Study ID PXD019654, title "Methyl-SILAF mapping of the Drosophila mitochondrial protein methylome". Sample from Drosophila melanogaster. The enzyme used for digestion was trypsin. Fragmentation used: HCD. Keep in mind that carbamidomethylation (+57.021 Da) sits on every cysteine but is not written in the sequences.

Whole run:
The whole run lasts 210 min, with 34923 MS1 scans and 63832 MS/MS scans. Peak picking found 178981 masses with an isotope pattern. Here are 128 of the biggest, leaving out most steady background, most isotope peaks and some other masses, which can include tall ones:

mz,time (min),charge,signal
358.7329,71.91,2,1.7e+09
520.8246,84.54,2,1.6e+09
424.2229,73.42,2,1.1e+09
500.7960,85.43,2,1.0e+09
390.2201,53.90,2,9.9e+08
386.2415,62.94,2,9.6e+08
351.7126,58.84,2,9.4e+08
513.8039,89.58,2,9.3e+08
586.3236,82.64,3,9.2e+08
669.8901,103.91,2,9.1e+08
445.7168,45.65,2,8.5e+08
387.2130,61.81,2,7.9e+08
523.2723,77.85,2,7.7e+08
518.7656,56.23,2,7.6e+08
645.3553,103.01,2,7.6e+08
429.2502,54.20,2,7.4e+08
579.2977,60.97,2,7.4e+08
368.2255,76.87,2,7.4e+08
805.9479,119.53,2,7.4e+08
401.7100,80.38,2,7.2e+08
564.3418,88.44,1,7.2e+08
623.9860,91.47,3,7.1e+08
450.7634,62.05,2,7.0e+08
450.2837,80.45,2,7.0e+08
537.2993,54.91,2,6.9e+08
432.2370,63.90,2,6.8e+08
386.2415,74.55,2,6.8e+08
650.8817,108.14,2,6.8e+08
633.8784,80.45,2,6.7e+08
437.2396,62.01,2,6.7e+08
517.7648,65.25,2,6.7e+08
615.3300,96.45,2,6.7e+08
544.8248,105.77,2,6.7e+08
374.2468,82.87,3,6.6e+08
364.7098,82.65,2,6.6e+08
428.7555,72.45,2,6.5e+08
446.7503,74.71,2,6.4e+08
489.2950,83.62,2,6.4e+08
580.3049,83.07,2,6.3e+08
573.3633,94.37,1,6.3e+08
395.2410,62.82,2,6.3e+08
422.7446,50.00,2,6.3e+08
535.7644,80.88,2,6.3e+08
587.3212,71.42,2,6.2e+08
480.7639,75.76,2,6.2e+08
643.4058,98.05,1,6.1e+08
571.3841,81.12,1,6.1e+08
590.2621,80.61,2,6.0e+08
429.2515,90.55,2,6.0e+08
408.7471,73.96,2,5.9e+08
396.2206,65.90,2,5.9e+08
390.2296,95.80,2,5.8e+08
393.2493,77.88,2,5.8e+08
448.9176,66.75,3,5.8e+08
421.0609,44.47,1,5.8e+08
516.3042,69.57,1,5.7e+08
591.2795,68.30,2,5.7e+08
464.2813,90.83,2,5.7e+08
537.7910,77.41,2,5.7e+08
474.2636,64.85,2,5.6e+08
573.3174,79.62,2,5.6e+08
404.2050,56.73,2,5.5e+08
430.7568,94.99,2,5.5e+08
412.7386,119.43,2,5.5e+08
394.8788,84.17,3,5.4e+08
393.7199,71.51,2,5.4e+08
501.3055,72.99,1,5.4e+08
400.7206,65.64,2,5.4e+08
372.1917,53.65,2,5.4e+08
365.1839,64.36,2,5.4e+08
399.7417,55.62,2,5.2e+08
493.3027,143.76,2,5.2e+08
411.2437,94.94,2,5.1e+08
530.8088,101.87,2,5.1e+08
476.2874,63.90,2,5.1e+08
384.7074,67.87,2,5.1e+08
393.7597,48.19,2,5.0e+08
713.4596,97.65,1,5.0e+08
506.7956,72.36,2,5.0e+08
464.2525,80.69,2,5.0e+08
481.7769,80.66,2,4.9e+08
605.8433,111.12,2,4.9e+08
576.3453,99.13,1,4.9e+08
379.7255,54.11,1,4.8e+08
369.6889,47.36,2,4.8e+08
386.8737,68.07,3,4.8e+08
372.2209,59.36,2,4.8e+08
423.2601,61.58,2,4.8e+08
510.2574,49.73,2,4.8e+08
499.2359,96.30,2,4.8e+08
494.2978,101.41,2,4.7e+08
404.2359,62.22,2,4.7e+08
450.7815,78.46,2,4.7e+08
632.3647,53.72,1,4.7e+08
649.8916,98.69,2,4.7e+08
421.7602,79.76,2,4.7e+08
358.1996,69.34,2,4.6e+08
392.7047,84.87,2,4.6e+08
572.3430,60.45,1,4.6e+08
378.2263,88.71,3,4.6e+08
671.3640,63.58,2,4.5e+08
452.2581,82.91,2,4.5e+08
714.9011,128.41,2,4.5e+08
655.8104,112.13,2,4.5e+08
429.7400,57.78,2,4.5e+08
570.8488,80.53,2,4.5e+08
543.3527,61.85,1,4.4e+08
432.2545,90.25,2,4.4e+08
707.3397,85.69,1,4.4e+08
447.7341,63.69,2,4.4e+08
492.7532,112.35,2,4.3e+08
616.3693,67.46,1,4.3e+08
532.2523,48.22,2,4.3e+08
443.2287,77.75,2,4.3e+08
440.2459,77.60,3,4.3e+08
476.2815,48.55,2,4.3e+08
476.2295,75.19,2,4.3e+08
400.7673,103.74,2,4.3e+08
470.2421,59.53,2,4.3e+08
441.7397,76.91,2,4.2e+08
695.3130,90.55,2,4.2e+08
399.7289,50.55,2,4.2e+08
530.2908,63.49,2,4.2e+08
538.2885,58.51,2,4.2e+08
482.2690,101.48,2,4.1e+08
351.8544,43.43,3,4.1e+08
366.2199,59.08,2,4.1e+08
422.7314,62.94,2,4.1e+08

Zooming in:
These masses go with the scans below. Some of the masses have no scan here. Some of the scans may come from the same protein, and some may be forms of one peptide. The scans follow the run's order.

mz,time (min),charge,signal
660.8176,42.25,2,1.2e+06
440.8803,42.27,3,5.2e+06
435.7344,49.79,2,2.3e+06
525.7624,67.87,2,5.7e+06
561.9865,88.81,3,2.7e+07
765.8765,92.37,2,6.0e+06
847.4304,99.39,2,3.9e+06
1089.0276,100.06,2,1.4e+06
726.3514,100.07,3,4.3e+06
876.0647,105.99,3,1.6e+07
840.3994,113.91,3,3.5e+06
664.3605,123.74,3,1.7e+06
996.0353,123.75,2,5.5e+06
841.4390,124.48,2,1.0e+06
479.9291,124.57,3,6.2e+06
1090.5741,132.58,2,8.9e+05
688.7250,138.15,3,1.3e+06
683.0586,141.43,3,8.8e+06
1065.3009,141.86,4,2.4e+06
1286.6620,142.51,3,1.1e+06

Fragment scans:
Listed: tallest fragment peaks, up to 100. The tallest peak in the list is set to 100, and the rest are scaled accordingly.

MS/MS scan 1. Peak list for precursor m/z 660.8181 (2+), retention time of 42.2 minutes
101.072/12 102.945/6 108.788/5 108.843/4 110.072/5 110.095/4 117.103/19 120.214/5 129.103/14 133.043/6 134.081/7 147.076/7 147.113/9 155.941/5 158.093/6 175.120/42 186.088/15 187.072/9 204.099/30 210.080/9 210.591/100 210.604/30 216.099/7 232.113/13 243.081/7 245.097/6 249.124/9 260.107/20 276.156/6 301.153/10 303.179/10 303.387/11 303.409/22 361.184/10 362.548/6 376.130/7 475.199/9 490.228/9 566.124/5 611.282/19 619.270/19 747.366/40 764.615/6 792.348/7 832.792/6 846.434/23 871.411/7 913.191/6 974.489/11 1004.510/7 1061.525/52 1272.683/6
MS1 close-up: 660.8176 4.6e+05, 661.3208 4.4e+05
Rank 1: VCSQVKEEADR (prob. 99%)
Protein: Alpha-aminoadipic semialdehyde synthase, mitochondrial (BEST:CK02318, Q6NP53)
Fragment assignments: y9 1061.525 | y1 175.120 | y6 747.366 | y7 846.434 | b2 260.107 | y10²⁺ 611.282 | y5 619.270 | a2 232.113 | Q immonium 101.072 | y8 974.489 | y3 361.184 | b4 475.199 | y4 490.228 | internal CSQ 376.130 | C(cam) immonium 133.043 | y1-NH3 158.093

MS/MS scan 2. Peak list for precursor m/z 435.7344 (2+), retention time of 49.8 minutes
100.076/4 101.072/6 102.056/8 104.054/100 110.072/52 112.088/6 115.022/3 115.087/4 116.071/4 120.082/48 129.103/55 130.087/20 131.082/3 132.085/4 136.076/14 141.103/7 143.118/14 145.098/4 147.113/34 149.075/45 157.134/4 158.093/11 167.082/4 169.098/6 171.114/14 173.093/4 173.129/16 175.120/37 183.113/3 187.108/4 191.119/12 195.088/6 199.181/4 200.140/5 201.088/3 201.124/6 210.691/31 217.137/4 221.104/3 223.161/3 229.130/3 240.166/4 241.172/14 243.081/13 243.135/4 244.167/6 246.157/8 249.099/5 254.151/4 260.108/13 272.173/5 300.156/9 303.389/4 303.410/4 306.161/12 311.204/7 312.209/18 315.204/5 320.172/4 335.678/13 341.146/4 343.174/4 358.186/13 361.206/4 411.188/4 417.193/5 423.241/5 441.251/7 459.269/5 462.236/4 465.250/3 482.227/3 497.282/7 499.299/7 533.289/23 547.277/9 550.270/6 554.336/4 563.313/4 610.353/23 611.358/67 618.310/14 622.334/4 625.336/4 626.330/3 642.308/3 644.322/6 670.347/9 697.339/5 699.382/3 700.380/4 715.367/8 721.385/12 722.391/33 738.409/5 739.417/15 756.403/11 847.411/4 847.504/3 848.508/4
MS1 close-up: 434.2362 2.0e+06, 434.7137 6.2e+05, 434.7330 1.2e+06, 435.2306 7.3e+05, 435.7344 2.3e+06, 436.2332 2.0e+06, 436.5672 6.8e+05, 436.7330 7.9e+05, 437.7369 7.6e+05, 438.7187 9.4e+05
Rank 1: SLHGMVAR (prob. 40%)
Protein: Alpha-aminoadipic semialdehyde synthase, mitochondrial (BEST:CK02318, Q6NP53), if the peptide is right
Fragment assignments: M immonium 104.054 | H immonium 110.072 | y1 175.120 | y5 533.289 | a2 173.129 | y6²⁺ 335.678 | y1-NH3 158.093 | y6 670.347 | y2 246.157 | b2 201.124 | R-NH3 immonium 112.088 | b3-H2O 320.172 | b2-H2O 183.113 | y2-NH3 229.130

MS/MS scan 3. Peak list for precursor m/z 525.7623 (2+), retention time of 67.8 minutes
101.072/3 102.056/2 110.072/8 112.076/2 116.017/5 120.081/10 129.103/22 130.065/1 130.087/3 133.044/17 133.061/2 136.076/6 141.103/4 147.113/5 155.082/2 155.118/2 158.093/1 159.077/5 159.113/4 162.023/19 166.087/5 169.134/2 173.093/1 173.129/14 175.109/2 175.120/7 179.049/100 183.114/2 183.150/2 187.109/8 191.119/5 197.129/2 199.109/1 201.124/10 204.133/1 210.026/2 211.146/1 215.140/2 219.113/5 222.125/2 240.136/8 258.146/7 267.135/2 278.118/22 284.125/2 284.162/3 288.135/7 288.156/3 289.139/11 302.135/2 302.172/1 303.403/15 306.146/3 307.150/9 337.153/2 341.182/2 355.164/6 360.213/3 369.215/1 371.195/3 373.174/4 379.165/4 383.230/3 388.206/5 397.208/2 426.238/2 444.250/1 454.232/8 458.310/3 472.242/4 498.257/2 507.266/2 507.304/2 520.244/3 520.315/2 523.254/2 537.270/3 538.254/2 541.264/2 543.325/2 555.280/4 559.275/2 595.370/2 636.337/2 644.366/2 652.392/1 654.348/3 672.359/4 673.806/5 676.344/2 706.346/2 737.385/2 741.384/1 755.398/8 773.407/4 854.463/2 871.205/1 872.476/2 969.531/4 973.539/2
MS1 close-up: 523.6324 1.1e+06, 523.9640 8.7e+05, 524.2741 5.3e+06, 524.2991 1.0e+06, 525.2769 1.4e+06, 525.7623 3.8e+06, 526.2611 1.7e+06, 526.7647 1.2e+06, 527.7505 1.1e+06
Rank 1: EKDVSITVC (prob. 99%)
Protein: Alpha-aminoadipic semialdehyde synthase, mitochondrial (BEST:CK02318, Q6NP53)
Fragment assignments: y1 179.049 | y2 278.118 | C(cam) immonium 133.044 | b4-H2O 454.232 | b2-H2O 240.136 | b7-H2O 755.398 | b2 258.146 | b3-H2O 355.164 | b3 373.174 | b7 773.407 | b6 672.359 | y3 379.165 | b4 472.242 | b6-H2O 654.348 | internal SIT-H2O 284.162 | b8 872.476 | a6 644.366 | b5 559.275 | internal DVS 302.135 | b5-H2O 541.264 | b8-H2O 854.463 | internal DVS-H2O 284.125 | a1 102.056 | a4 444.250 | internal SIT 302.172

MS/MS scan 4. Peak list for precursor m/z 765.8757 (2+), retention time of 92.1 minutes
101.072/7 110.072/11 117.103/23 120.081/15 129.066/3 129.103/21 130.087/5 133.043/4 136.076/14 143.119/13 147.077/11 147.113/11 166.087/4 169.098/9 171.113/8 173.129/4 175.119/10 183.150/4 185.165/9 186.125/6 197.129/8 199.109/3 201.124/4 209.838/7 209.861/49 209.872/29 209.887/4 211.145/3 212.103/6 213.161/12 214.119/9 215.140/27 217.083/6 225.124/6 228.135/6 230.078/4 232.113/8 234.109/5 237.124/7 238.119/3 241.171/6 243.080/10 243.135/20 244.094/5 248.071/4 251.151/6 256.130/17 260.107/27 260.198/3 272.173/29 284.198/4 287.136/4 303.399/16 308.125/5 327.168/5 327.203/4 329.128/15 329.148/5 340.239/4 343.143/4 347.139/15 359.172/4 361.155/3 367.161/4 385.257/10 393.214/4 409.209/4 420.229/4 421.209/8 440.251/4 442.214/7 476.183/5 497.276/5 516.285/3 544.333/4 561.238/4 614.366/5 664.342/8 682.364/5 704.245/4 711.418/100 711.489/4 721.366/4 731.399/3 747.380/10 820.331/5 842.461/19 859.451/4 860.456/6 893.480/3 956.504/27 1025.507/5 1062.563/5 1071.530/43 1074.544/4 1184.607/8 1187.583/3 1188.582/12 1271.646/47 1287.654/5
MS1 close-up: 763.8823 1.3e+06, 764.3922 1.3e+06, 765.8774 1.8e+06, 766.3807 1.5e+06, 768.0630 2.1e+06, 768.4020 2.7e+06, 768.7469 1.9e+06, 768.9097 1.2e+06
Rank 1: VCSIDNMPTQLPR (prob. 99%)
Protein: Alpha-aminoadipic semialdehyde synthase, mitochondrial (BEST:CK02318, Q6NP53)
Fragment assignments: y6 711.418 | y11 1271.646 | y9 1071.530 | y2 272.173 | b2 260.107 | y8 956.504 | y7 842.461 | b3-H2O 329.128 | b3 347.139 | y1 175.119 | y3 385.257 | y10 1184.607 | a2 232.113 | b4-H2O 442.214 | Q immonium 101.072 | internal CSID 476.183 | internal PTQ 327.168 | b7 820.331 | y5 614.366 | internal NMP 343.143 | C(cam) immonium 133.043 | internal PTQL 440.251 | internal CSI 361.155

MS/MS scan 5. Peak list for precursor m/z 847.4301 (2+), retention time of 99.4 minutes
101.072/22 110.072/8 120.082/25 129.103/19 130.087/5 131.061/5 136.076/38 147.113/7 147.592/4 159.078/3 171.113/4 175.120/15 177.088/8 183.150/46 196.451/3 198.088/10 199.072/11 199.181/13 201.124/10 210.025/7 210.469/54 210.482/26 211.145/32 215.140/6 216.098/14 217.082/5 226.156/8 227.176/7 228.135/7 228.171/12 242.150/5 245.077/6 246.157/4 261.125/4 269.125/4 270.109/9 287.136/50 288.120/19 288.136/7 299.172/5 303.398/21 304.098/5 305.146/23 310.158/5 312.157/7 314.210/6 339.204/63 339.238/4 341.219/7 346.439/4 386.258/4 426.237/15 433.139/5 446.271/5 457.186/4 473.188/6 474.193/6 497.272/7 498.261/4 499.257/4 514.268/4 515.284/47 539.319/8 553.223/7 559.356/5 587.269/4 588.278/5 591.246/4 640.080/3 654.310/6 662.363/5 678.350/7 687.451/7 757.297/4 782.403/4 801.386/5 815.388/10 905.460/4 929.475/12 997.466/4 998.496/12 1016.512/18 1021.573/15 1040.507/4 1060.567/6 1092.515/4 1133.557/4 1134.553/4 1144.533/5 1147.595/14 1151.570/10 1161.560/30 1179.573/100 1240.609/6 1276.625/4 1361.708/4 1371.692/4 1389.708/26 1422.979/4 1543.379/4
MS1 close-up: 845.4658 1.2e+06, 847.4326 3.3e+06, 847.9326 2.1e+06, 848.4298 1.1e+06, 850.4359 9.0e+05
Rank 1: KPLAEENFSYPIQSA (prob. 99%)
Protein: Alpha-aminoadipic semialdehyde synthase, mitochondrial (BEST:CK02318, Q6NP53)
Fragment assignments: b10 1179.573 | internal PIQ 339.204 | y3-H2O 287.136 | y5 515.284 | Y immonium 136.076 | b10-H2O 1161.560 | b12 1389.708 | F immonium 120.082 | y3 305.146 | Q immonium 101.072 | y3-NH3 288.120 | b9 1016.512 | internal PIQS 426.237 | b9-H2O 998.496 | b8 929.475 | a10 1151.570 | y2 177.088 | b2 226.156 | b5 539.319 | y6 678.350 | y5-H2O 497.272 | internal PLAEEN 654.310 | b3 339.238 | b11 1276.625 | y5-NH3 498.261 | b12-H2O 1371.692 | b7 782.403 | a12 1361.708 | y2-H2O 159.078

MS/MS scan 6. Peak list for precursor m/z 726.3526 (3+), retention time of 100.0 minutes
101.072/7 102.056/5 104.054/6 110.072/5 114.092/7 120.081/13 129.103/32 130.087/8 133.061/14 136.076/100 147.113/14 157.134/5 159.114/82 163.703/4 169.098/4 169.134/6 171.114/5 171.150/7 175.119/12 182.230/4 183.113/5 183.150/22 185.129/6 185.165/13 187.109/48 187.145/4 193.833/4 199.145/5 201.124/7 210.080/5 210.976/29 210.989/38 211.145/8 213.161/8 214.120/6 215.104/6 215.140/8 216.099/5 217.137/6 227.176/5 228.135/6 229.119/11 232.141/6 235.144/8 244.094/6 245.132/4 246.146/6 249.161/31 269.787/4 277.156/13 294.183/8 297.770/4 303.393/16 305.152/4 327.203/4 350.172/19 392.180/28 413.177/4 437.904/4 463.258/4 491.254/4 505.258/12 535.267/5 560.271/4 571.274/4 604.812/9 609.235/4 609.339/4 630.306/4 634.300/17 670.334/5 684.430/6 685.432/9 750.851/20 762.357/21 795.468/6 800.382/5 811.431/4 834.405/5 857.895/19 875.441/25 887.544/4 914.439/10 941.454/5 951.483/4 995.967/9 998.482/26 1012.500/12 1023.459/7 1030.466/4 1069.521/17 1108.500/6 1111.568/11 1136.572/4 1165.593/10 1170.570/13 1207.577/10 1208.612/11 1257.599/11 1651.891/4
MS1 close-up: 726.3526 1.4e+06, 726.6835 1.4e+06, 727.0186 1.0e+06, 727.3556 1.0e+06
Rank 1: SVYLDVNESTGHLQELCGR (prob. 99%)
Protein: Alpha-aminoadipic semialdehyde synthase, mitochondrial (BEST:CK02318, Q6NP53)
Fragment assignments: Y immonium 136.076 | a2 159.114 | b2 187.109 | internal YL-CO 249.161 | internal YLD 392.180 | y7 875.441 | y6 762.357 | y13²⁺ 750.851 | y15²⁺ 857.895 | b3 350.172 | y9 1069.521 | y5 634.300 | internal YL 277.156 | y10 1170.570 | y8 1012.500 | y1 175.119 | y4 505.258 | internal LD 229.119 | y11 1257.599 | y16²⁺ 914.439 | y17²⁺ 995.967 | Q immonium 101.072 | internal LD-CO 201.124 | internal DV 215.104 | y2 232.141 | internal NE 244.094 | internal VN 214.120 | H immonium 110.072 | y14²⁺ 800.382 | E immonium 102.056 | internal NE-CO 216.099 | y9²⁺ 535.267 | b5-H2O 560.271 | b2-H2O 169.098 | internal VYLD 491.254 | b4 463.258

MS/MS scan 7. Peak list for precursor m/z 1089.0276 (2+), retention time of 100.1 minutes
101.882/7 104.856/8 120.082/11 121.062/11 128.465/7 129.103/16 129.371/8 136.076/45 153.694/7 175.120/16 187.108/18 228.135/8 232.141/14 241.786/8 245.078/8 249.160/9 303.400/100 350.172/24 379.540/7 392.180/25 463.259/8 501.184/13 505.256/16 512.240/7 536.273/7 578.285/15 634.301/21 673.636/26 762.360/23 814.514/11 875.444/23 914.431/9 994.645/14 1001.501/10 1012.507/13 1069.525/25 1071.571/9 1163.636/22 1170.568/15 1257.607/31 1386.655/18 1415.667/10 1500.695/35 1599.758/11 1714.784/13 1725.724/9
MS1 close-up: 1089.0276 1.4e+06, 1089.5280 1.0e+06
The same neutral mass as scan 6, at another charge and at about the same time. The peaks in common include scan 6's y5, y6, y7, y8, y9, y10, y11 and y16²⁺.
Rank 1: SVYLDVNESTGHLQELCGR (prob. 99%)
Protein: Alpha-aminoadipic semialdehyde synthase, mitochondrial (BEST:CK02318, Q6NP53)
Fragment assignments: Y immonium 136.076 | y13 1500.695 | y11 1257.607 | y9 1069.525 | b3 350.172 | y7 875.444 | y6 762.360 | y5 634.301 | y12 1386.655 | b2 187.108 | y4 505.256 | y1 175.120 | y10 1170.568 | b5 578.285 | y2 232.141 | y8 1012.507 | y15 1714.784 | y14 1599.758 | y16²⁺ 914.431 | b4 463.259

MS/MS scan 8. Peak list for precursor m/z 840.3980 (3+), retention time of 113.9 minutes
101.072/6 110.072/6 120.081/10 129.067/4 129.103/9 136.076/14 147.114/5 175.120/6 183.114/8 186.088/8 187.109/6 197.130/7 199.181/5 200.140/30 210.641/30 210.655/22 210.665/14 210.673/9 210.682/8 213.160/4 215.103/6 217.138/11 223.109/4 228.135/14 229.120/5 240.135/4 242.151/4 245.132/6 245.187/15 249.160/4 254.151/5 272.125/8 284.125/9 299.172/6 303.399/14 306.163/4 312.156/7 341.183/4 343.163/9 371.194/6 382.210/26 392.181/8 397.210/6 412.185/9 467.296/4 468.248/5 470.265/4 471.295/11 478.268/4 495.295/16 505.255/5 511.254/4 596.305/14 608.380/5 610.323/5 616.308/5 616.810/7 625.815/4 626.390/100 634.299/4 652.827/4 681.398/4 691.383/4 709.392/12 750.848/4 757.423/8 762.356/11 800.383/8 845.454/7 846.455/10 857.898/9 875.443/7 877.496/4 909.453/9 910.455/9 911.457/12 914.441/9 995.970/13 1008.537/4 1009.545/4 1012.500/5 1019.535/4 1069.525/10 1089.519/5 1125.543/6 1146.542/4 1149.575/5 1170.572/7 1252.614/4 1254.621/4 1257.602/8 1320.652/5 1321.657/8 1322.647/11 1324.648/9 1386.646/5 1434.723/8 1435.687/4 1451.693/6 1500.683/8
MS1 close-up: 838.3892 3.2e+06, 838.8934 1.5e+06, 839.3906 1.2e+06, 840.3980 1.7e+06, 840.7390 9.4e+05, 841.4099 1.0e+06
Relative to scan 7, this peptide measures about 342.13 Da heavier. The peaks in common include scan 7's y7, y8, y9, y10, y11, y12, y13 and y16²⁺.
Rank 1: AGVDSVYLDVNESTGHLQELCGR (prob. 90%)
Protein: Alpha-aminoadipic semialdehyde synthase, mitochondrial (BEST:CK02318, Q6NP53)
Fragment assignments: a3 200.140 | Y immonium 136.076 | b3 228.135 | y17²⁺ 995.970 | y6 762.356 | y9 1069.525 | y15²⁺ 857.898 | b4 343.163 | b5-H2O 412.185 | y16²⁺ 914.441 | internal GVD 272.125 | y11 1257.602 | y13 1500.683 | y14²⁺ 800.383 | internal YLD 392.181 | y7 875.443 | y10 1170.572 | internal LQE 371.194 | H immonium 110.072 | y1 175.120 | a2 101.072 | y4 505.255 | y12 1386.646 | y8 1012.500 | y13²⁺ 750.848 | b6-H2O 511.254 | y20²⁺ 1146.542 | y5 634.299 | b2 129.067

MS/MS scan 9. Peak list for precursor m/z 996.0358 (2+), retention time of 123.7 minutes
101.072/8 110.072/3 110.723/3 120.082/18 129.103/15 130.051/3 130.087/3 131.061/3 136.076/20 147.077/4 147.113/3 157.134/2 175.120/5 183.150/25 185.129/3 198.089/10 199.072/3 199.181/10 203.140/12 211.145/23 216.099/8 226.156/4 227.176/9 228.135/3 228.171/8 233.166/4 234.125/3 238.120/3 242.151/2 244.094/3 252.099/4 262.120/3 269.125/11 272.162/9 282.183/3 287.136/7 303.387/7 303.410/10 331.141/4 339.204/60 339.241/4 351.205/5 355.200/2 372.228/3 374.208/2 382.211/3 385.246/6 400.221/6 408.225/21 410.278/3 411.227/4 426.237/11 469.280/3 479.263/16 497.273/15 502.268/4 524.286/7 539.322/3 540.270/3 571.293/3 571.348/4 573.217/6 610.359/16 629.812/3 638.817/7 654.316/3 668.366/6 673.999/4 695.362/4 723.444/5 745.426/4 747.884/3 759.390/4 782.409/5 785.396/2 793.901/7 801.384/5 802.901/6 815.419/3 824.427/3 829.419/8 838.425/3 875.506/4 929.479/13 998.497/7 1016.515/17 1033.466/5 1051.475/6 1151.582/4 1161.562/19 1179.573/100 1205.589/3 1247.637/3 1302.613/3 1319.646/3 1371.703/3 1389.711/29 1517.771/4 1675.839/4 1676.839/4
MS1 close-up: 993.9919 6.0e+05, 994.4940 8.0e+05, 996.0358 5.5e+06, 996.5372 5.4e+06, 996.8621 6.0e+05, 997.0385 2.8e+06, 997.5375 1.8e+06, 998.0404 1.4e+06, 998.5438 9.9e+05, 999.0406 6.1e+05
Compared with scan 5, the neutral mass is about 297.21 Da heavier. Recurring here: scan 5's b2, b3, b5, b7, b8, b9, b10 and b12.
Rank 1: KPLAEENFSYPIQSAIIA (prob. 99%)
Protein: Alpha-aminoadipic semialdehyde synthase, mitochondrial (BEST:CK02318, Q6NP53)
Fragment assignments: b10 1179.573 | internal PIQ 339.204 | b12 1389.711 | Y immonium 136.076 | b10-H2O 1161.562 | F immonium 120.082 | b9 1016.515 | internal PIQSAI 610.359 | internal PIQSA 497.273 | b8 929.479 | y2 203.140 | internal QSA-H2O 269.125 | internal PIQS 426.237 | internal SAI 272.162 | Q immonium 101.072 | b15-H2O²⁺ 829.419 | b14-H2O²⁺ 793.901 | b11²⁺ 638.817 | internal QSA 287.136 | b9-H2O 998.497 | internal IQSA 400.221 | b14²⁺ 802.901 | b6 668.366 | internal SAII 385.246 | b7 782.409 | internal PLAE 411.227 | b15 13C 1676.839 | b2 226.156 | a10 1151.582 | b13²⁺ 759.390 | b15 1675.839 | b13 1517.771 | b12²⁺ 695.362 | b3 339.241 | internal YPIQ 502.268 | b4 410.278 | b5 539.322 | internal PLA 282.183 | internal PLAEE 540.270 | b12-H2O 1371.703 | b11-H2O²⁺ 629.812 | b15²⁺ 838.425 | y2-H2O 185.129 | internal PLAEEN 654.316 | internal YPI 374.208

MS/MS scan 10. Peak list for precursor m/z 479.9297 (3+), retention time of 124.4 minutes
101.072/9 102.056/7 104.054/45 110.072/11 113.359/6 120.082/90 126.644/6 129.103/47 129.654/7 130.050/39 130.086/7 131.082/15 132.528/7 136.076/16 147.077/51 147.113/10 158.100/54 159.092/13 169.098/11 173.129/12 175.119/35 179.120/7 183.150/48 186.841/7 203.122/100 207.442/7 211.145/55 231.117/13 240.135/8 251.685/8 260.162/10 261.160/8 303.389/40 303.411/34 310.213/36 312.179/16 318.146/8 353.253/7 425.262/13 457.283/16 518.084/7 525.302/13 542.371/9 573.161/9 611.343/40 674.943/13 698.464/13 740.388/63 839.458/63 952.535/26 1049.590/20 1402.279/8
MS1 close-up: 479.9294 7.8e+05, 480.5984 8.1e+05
Rank 1: MVSAPLVEWLHR (prob. 99%)
Protein: Alpha-aminoadipic semialdehyde synthase, mitochondrial (BEST:CK02318, Q6NP53)
Fragment assignments: a2 203.122 | y6 839.458 | y5 740.388 | M immonium 104.054 | y4 611.343 | internal PLV 310.213 | y1 175.119 | y7 952.535 | y8 1049.590 | y2 312.179 | y3 425.262 | b2 231.117 | y8²⁺ 525.302 | W immonium 159.092 | H immonium 110.072 | b3 318.146 | E immonium 102.056

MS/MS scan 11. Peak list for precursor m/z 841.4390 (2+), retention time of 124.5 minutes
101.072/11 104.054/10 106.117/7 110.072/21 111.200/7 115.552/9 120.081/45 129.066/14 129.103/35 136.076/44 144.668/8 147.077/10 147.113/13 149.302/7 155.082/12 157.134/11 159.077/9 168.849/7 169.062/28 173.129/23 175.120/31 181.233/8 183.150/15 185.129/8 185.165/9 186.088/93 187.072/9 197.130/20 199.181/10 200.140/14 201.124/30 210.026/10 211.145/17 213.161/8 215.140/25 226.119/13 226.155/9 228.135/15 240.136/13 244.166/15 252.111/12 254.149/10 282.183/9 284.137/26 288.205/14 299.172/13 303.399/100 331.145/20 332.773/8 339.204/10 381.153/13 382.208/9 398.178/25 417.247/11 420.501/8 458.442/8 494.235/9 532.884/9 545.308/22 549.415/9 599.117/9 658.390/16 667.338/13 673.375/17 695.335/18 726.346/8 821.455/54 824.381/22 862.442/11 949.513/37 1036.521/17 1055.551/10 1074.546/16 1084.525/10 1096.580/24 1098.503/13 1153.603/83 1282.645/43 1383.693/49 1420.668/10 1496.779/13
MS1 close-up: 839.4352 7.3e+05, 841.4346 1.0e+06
Rank 1: GQLTEGFQYIQELR (prob. 99%)
Protein: Alpha-aminoadipic semialdehyde synthase, mitochondrial (BEST:CK02318, Q6NP53)
Fragment assignments: b2 186.088 | y9 1153.603 | y6 821.455 | y11 1383.693 | F immonium 120.081 | Y immonium 136.076 | y10 1282.645 | y7 949.513 | y1 175.120 | b2-NH3 169.062 | internal LT 215.140 | y8 1096.580 | y4 545.308 | internal LT-H2O 197.130 | y5 658.390 | y2 288.205 | y12 1496.779 | b3 299.172 | y3 417.247 | Q immonium 101.072 | internal EG 187.072 | internal EG-CO 159.077 | b4-H2O 382.208

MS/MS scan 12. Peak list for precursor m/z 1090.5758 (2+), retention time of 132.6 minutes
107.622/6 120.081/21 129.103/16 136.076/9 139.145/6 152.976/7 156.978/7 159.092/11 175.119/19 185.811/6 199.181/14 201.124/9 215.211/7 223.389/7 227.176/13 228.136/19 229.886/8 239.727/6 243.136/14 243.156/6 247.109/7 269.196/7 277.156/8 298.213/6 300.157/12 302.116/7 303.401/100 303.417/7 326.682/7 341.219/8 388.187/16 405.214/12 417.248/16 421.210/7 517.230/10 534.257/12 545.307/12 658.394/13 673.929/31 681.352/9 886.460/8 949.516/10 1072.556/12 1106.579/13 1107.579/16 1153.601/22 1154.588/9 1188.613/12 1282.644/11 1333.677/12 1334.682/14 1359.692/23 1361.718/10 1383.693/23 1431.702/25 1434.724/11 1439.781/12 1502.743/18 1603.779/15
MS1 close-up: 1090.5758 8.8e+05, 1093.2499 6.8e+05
Against scan 11, the neutral mass is about 498.27 Da heavier. The peaks in common include scan 11's y1, y3, y4, y5, y7, y9, y10 and y11.
Rank 1: IIASNGQLTEGFQYIQELR (prob. 99%)
Protein: Alpha-aminoadipic semialdehyde synthase, mitochondrial (BEST:CK02318, Q6NP53)
Fragment assignments: b13 1359.692 | y11 1383.693 | y9 1153.601 | F immonium 120.081 | y1 175.119 | y3 417.248 | a2 199.181 | b2 227.176 | y5 658.394 | internal YIQE 534.257 | y4 545.307 | internal QYI 405.214 | y10 1282.644 | y7 949.516 | Y immonium 136.076 | b3 298.213

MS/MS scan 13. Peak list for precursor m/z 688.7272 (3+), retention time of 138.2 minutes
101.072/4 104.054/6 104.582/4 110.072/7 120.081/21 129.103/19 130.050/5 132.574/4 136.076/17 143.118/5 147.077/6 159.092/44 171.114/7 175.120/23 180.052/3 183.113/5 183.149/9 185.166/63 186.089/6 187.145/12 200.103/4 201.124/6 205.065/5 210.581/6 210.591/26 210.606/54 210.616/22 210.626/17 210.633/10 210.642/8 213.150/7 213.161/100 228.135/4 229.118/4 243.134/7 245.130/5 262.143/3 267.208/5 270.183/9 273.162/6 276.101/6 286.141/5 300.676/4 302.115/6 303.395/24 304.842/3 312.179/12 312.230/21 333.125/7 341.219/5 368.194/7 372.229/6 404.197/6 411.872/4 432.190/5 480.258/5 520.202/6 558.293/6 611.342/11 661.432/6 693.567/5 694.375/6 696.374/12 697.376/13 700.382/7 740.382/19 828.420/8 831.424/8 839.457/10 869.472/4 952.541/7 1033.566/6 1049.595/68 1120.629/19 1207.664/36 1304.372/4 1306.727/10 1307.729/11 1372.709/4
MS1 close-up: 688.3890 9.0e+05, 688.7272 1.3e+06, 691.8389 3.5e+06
Rank 1: VLVLGAGM[+15.9949]VSAPLVEWLHR via the M+1 peak (prob. 99%)
Protein: Alpha-aminoadipic semialdehyde synthase, mitochondrial (BEST:CK02318, Q6NP53)
Fragment assignments: b2 213.161 | y8 1049.595 | a2 185.166 | W immonium 159.092 | y10 1207.664 | y1 175.120 | b3 312.230 | y5 740.382 | y9 1120.629 | y2 312.179 | y4 611.342 | y11 13C 1307.729 | y6 839.457 | y11 1306.727 | internal VLG 270.183 | internal GAGM[+15.9949] 333.125 | H immonium 110.072 | internal LG 171.114 | y7 952.541 | internal VE-CO 201.124 | internal GAG 186.089 | internal AGM[+15.9949] 276.101 | M immonium 104.054 | internal VLGA 341.219 | internal LG-CO 143.118 | internal GM[+15.9949] 205.065 | internal VE 229.118

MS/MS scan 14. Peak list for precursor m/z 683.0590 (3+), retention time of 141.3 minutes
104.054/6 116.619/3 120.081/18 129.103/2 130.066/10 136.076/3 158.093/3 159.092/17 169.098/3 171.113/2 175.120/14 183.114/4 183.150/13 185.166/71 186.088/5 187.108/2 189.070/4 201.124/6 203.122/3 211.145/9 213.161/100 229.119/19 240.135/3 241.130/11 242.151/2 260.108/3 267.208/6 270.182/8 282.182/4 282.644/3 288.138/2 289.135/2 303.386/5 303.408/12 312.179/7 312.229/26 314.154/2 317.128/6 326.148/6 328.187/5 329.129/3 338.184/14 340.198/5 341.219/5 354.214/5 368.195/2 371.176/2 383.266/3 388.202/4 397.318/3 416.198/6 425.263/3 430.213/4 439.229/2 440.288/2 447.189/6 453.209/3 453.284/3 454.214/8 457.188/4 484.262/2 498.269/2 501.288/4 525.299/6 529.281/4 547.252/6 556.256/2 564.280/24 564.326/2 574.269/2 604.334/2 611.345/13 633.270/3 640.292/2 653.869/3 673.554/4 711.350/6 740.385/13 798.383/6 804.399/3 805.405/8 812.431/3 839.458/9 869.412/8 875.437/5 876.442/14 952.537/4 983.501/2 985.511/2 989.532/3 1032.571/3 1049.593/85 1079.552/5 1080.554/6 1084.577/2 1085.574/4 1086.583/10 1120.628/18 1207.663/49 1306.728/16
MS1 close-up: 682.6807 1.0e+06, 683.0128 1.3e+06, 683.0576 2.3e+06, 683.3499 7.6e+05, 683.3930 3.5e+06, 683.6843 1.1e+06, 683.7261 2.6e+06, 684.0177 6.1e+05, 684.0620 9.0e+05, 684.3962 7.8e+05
Relative to scan 10, the neutral mass is about 609.39 Da heavier. Recurring here: scan 10's y2, y3, y4, y5, y6, y7, y8 and y8²⁺.
Rank 1: VLVLGAGMVSAPLVEWLHR (prob. 99%)
Protein: Alpha-aminoadipic semialdehyde synthase, mitochondrial (BEST:CK02318, Q6NP53)
Fragment assignments: b2 213.161 | y8 1049.593 | a2 185.166 | y10 1207.663 | b3 312.229 | internal VE 229.119 | y9 1120.628 | W immonium 159.092 | y11 1306.728 | y1 175.120 | internal PL-CO 183.150 | y4 611.345 | y5 740.385 | y6 839.458 | internal PL 211.145 | internal VLG 270.182 | y2 312.179 | internal VE-CO 201.124 | M immonium 104.054 | y8²⁺ 525.299 | internal GAGM 317.128 | internal GAG 186.088 | internal VLGA 341.219 | internal APL 282.182 | internal GM 189.070 | y7 952.537 | y3 425.263 | internal AGM 260.108 | internal LVLG 383.266 | y8-NH3 1032.571 | y11²⁺ 653.869 | internal AP 169.098 | y1-NH3 158.093 | internal GMV 288.138 | internal LGA 242.151 | internal LG 171.113 | y10²⁺ 604.334 | internal VS 187.108

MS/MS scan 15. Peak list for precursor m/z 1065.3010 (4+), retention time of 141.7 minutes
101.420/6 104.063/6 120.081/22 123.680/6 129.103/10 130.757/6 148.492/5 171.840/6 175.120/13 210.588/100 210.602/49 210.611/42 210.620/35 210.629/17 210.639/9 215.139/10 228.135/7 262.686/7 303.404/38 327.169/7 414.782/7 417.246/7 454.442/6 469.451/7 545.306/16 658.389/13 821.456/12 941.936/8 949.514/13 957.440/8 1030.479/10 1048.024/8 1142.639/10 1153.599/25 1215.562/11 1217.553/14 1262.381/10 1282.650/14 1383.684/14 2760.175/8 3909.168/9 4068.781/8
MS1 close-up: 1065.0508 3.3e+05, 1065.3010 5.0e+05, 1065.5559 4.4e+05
Rank 1: SDAKKPLAEENFSYPIQSAIIASNGQLTEGFQYIQELR via the M+2 peak (prob. 50%) / SDAKKPLAEENFSYPIQSAIIASN[+0.9840]GQLTEGFQYIQELR via the M+1 peak (prob. 5%)
Protein: Alpha-aminoadipic semialdehyde synthase, mitochondrial (BEST:CK02318, Q6NP53), if the peptide is right
Fragment assignments under the best match: y9 1153.599 | F immonium 120.081 | y4 545.306 | y11 1383.684 | y10 1282.650 | y7 949.514 | y1 175.120 | y5 658.389 | y6 821.456 | y3 417.246

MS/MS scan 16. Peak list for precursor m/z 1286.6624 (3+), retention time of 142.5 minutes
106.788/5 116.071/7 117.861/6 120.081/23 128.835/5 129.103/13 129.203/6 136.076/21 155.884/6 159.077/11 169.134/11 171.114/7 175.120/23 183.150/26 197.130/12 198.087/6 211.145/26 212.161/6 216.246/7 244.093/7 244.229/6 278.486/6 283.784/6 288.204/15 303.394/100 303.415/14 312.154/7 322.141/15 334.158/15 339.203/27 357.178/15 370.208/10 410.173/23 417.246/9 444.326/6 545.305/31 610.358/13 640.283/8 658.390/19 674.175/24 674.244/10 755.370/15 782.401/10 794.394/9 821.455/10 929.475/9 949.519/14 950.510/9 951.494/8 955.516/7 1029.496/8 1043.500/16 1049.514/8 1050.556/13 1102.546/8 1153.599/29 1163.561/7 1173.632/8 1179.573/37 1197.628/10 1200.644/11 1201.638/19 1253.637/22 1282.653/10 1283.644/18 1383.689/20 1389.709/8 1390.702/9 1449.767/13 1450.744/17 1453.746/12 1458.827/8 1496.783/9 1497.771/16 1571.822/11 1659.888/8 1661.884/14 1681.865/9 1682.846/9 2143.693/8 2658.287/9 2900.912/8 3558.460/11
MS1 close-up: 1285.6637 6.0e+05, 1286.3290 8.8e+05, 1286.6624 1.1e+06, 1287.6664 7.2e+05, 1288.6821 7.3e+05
Rank 1: KPLAEENFSYPIQSAIIASN[+0.9840]GQLTEGFQYIQELR via the M+2 peak (prob. 75%) / KPLAEENFSYPIQSAIIASNGQLTEGFQYIQELR via the M+3 peak (prob. 10%) / KPLAEENFSYPIQSAIIASNGQ[+0.9840]LTEGFQYIQELR via the M+2 peak (prob. 5%)
Protein: Alpha-aminoadipic semialdehyde synthase, mitochondrial (BEST:CK02318, Q6NP53)
Fragment assignments under the best match: b10 1179.573 | y4 545.305 | y9 1153.599 | internal PIQ 339.203 | F immonium 120.081 | y1 175.120 | Y immonium 136.076 | y11 1383.689 | y5 658.390 | y2 288.204 | y7 949.519 | internal PIQSAI 610.358 | b4-NH3²⁺ 197.130 | y6 821.455 | y10 1282.653 | b7 782.401 | b12 13C 1390.702 | y3 417.246 | y12 1496.783 | y14 1681.865 | b8 929.475 | b14-NH3²⁺ 794.394 | b12 1389.709

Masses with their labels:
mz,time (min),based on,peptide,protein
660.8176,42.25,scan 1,VCSQVKEEADR,"Alpha-aminoadipic semialdehyde synthase, mitochondrial (Q6NP53)"
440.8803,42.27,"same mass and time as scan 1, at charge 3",VCSQVKEEADR,"Alpha-aminoadipic semialdehyde synthase, mitochondrial (Q6NP53)"
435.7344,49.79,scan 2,SLHGMVAR (only a guess),"Alpha-aminoadipic semialdehyde synthase, mitochondrial (Q6NP53), if the peptide is right"
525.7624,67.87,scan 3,EKDVSITVC,"Alpha-aminoadipic semialdehyde synthase, mitochondrial (Q6NP53)"
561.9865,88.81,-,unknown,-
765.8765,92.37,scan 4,VCSIDNMPTQLPR,"Alpha-aminoadipic semialdehyde synthase, mitochondrial (Q6NP53)"
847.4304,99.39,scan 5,KPLAEENFSYPIQSA,"Alpha-aminoadipic semialdehyde synthase, mitochondrial (Q6NP53)"
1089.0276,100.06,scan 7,SVYLDVNESTGHLQELCGR,"Alpha-aminoadipic semialdehyde synthase, mitochondrial (Q6NP53)"
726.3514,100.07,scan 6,SVYLDVNESTGHLQELCGR,"Alpha-aminoadipic semialdehyde synthase, mitochondrial (Q6NP53)"
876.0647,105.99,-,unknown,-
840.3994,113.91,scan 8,AGVDSVYLDVNESTGHLQELCGR,"Alpha-aminoadipic semialdehyde synthase, mitochondrial (Q6NP53)"
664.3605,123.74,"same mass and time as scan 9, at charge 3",KPLAEENFSYPIQSAIIA,"Alpha-aminoadipic semialdehyde synthase, mitochondrial (Q6NP53)"
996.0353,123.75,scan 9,KPLAEENFSYPIQSAIIA,"Alpha-aminoadipic semialdehyde synthase, mitochondrial (Q6NP53)"
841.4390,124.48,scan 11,GQLTEGFQYIQELR,"Alpha-aminoadipic semialdehyde synthase, mitochondrial (Q6NP53)"
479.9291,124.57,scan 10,MVSAPLVEWLHR,"Alpha-aminoadipic semialdehyde synthase, mitochondrial (Q6NP53)"
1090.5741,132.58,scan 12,IIASNGQLTEGFQYIQELR,"Alpha-aminoadipic semialdehyde synthase, mitochondrial (Q6NP53)"
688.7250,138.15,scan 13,VLVLGAGM[+15.9949]VSAPLVEWLHR via the M+1 peak,"Alpha-aminoadipic semialdehyde synthase, mitochondrial (Q6NP53)"
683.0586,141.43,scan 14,VLVLGAGMVSAPLVEWLHR,"Alpha-aminoadipic semialdehyde synthase, mitochondrial (Q6NP53)"
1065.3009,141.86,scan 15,SDAKKPLAEENFSYPIQSAIIASNGQLTEGFQYIQELR via the M+2 peak (uncertain),"Alpha-aminoadipic semialdehyde synthase, mitochondrial (Q6NP53), if the peptide is right"
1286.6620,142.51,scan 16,KPLAEENFSYPIQSAIIASN[+0.9840]GQLTEGFQYIQELR via the M+2 peak (uncertain),"Alpha-aminoadipic semialdehyde synthase, mitochondrial (Q6NP53)"

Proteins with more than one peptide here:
- Scans 1, 3, 4, 5, 6, 7, 8, 9, 10, 11, 12, 13, 14 and 16: 12 peptides of Alpha-aminoadipic semialdehyde synthase, mitochondrial (BEST:CK02318, Q6NP53). These scans cover residues 432-444, 468-501, 522-558 and 564-586 of its 964 residues. Scans 2 and 15 may belong here too.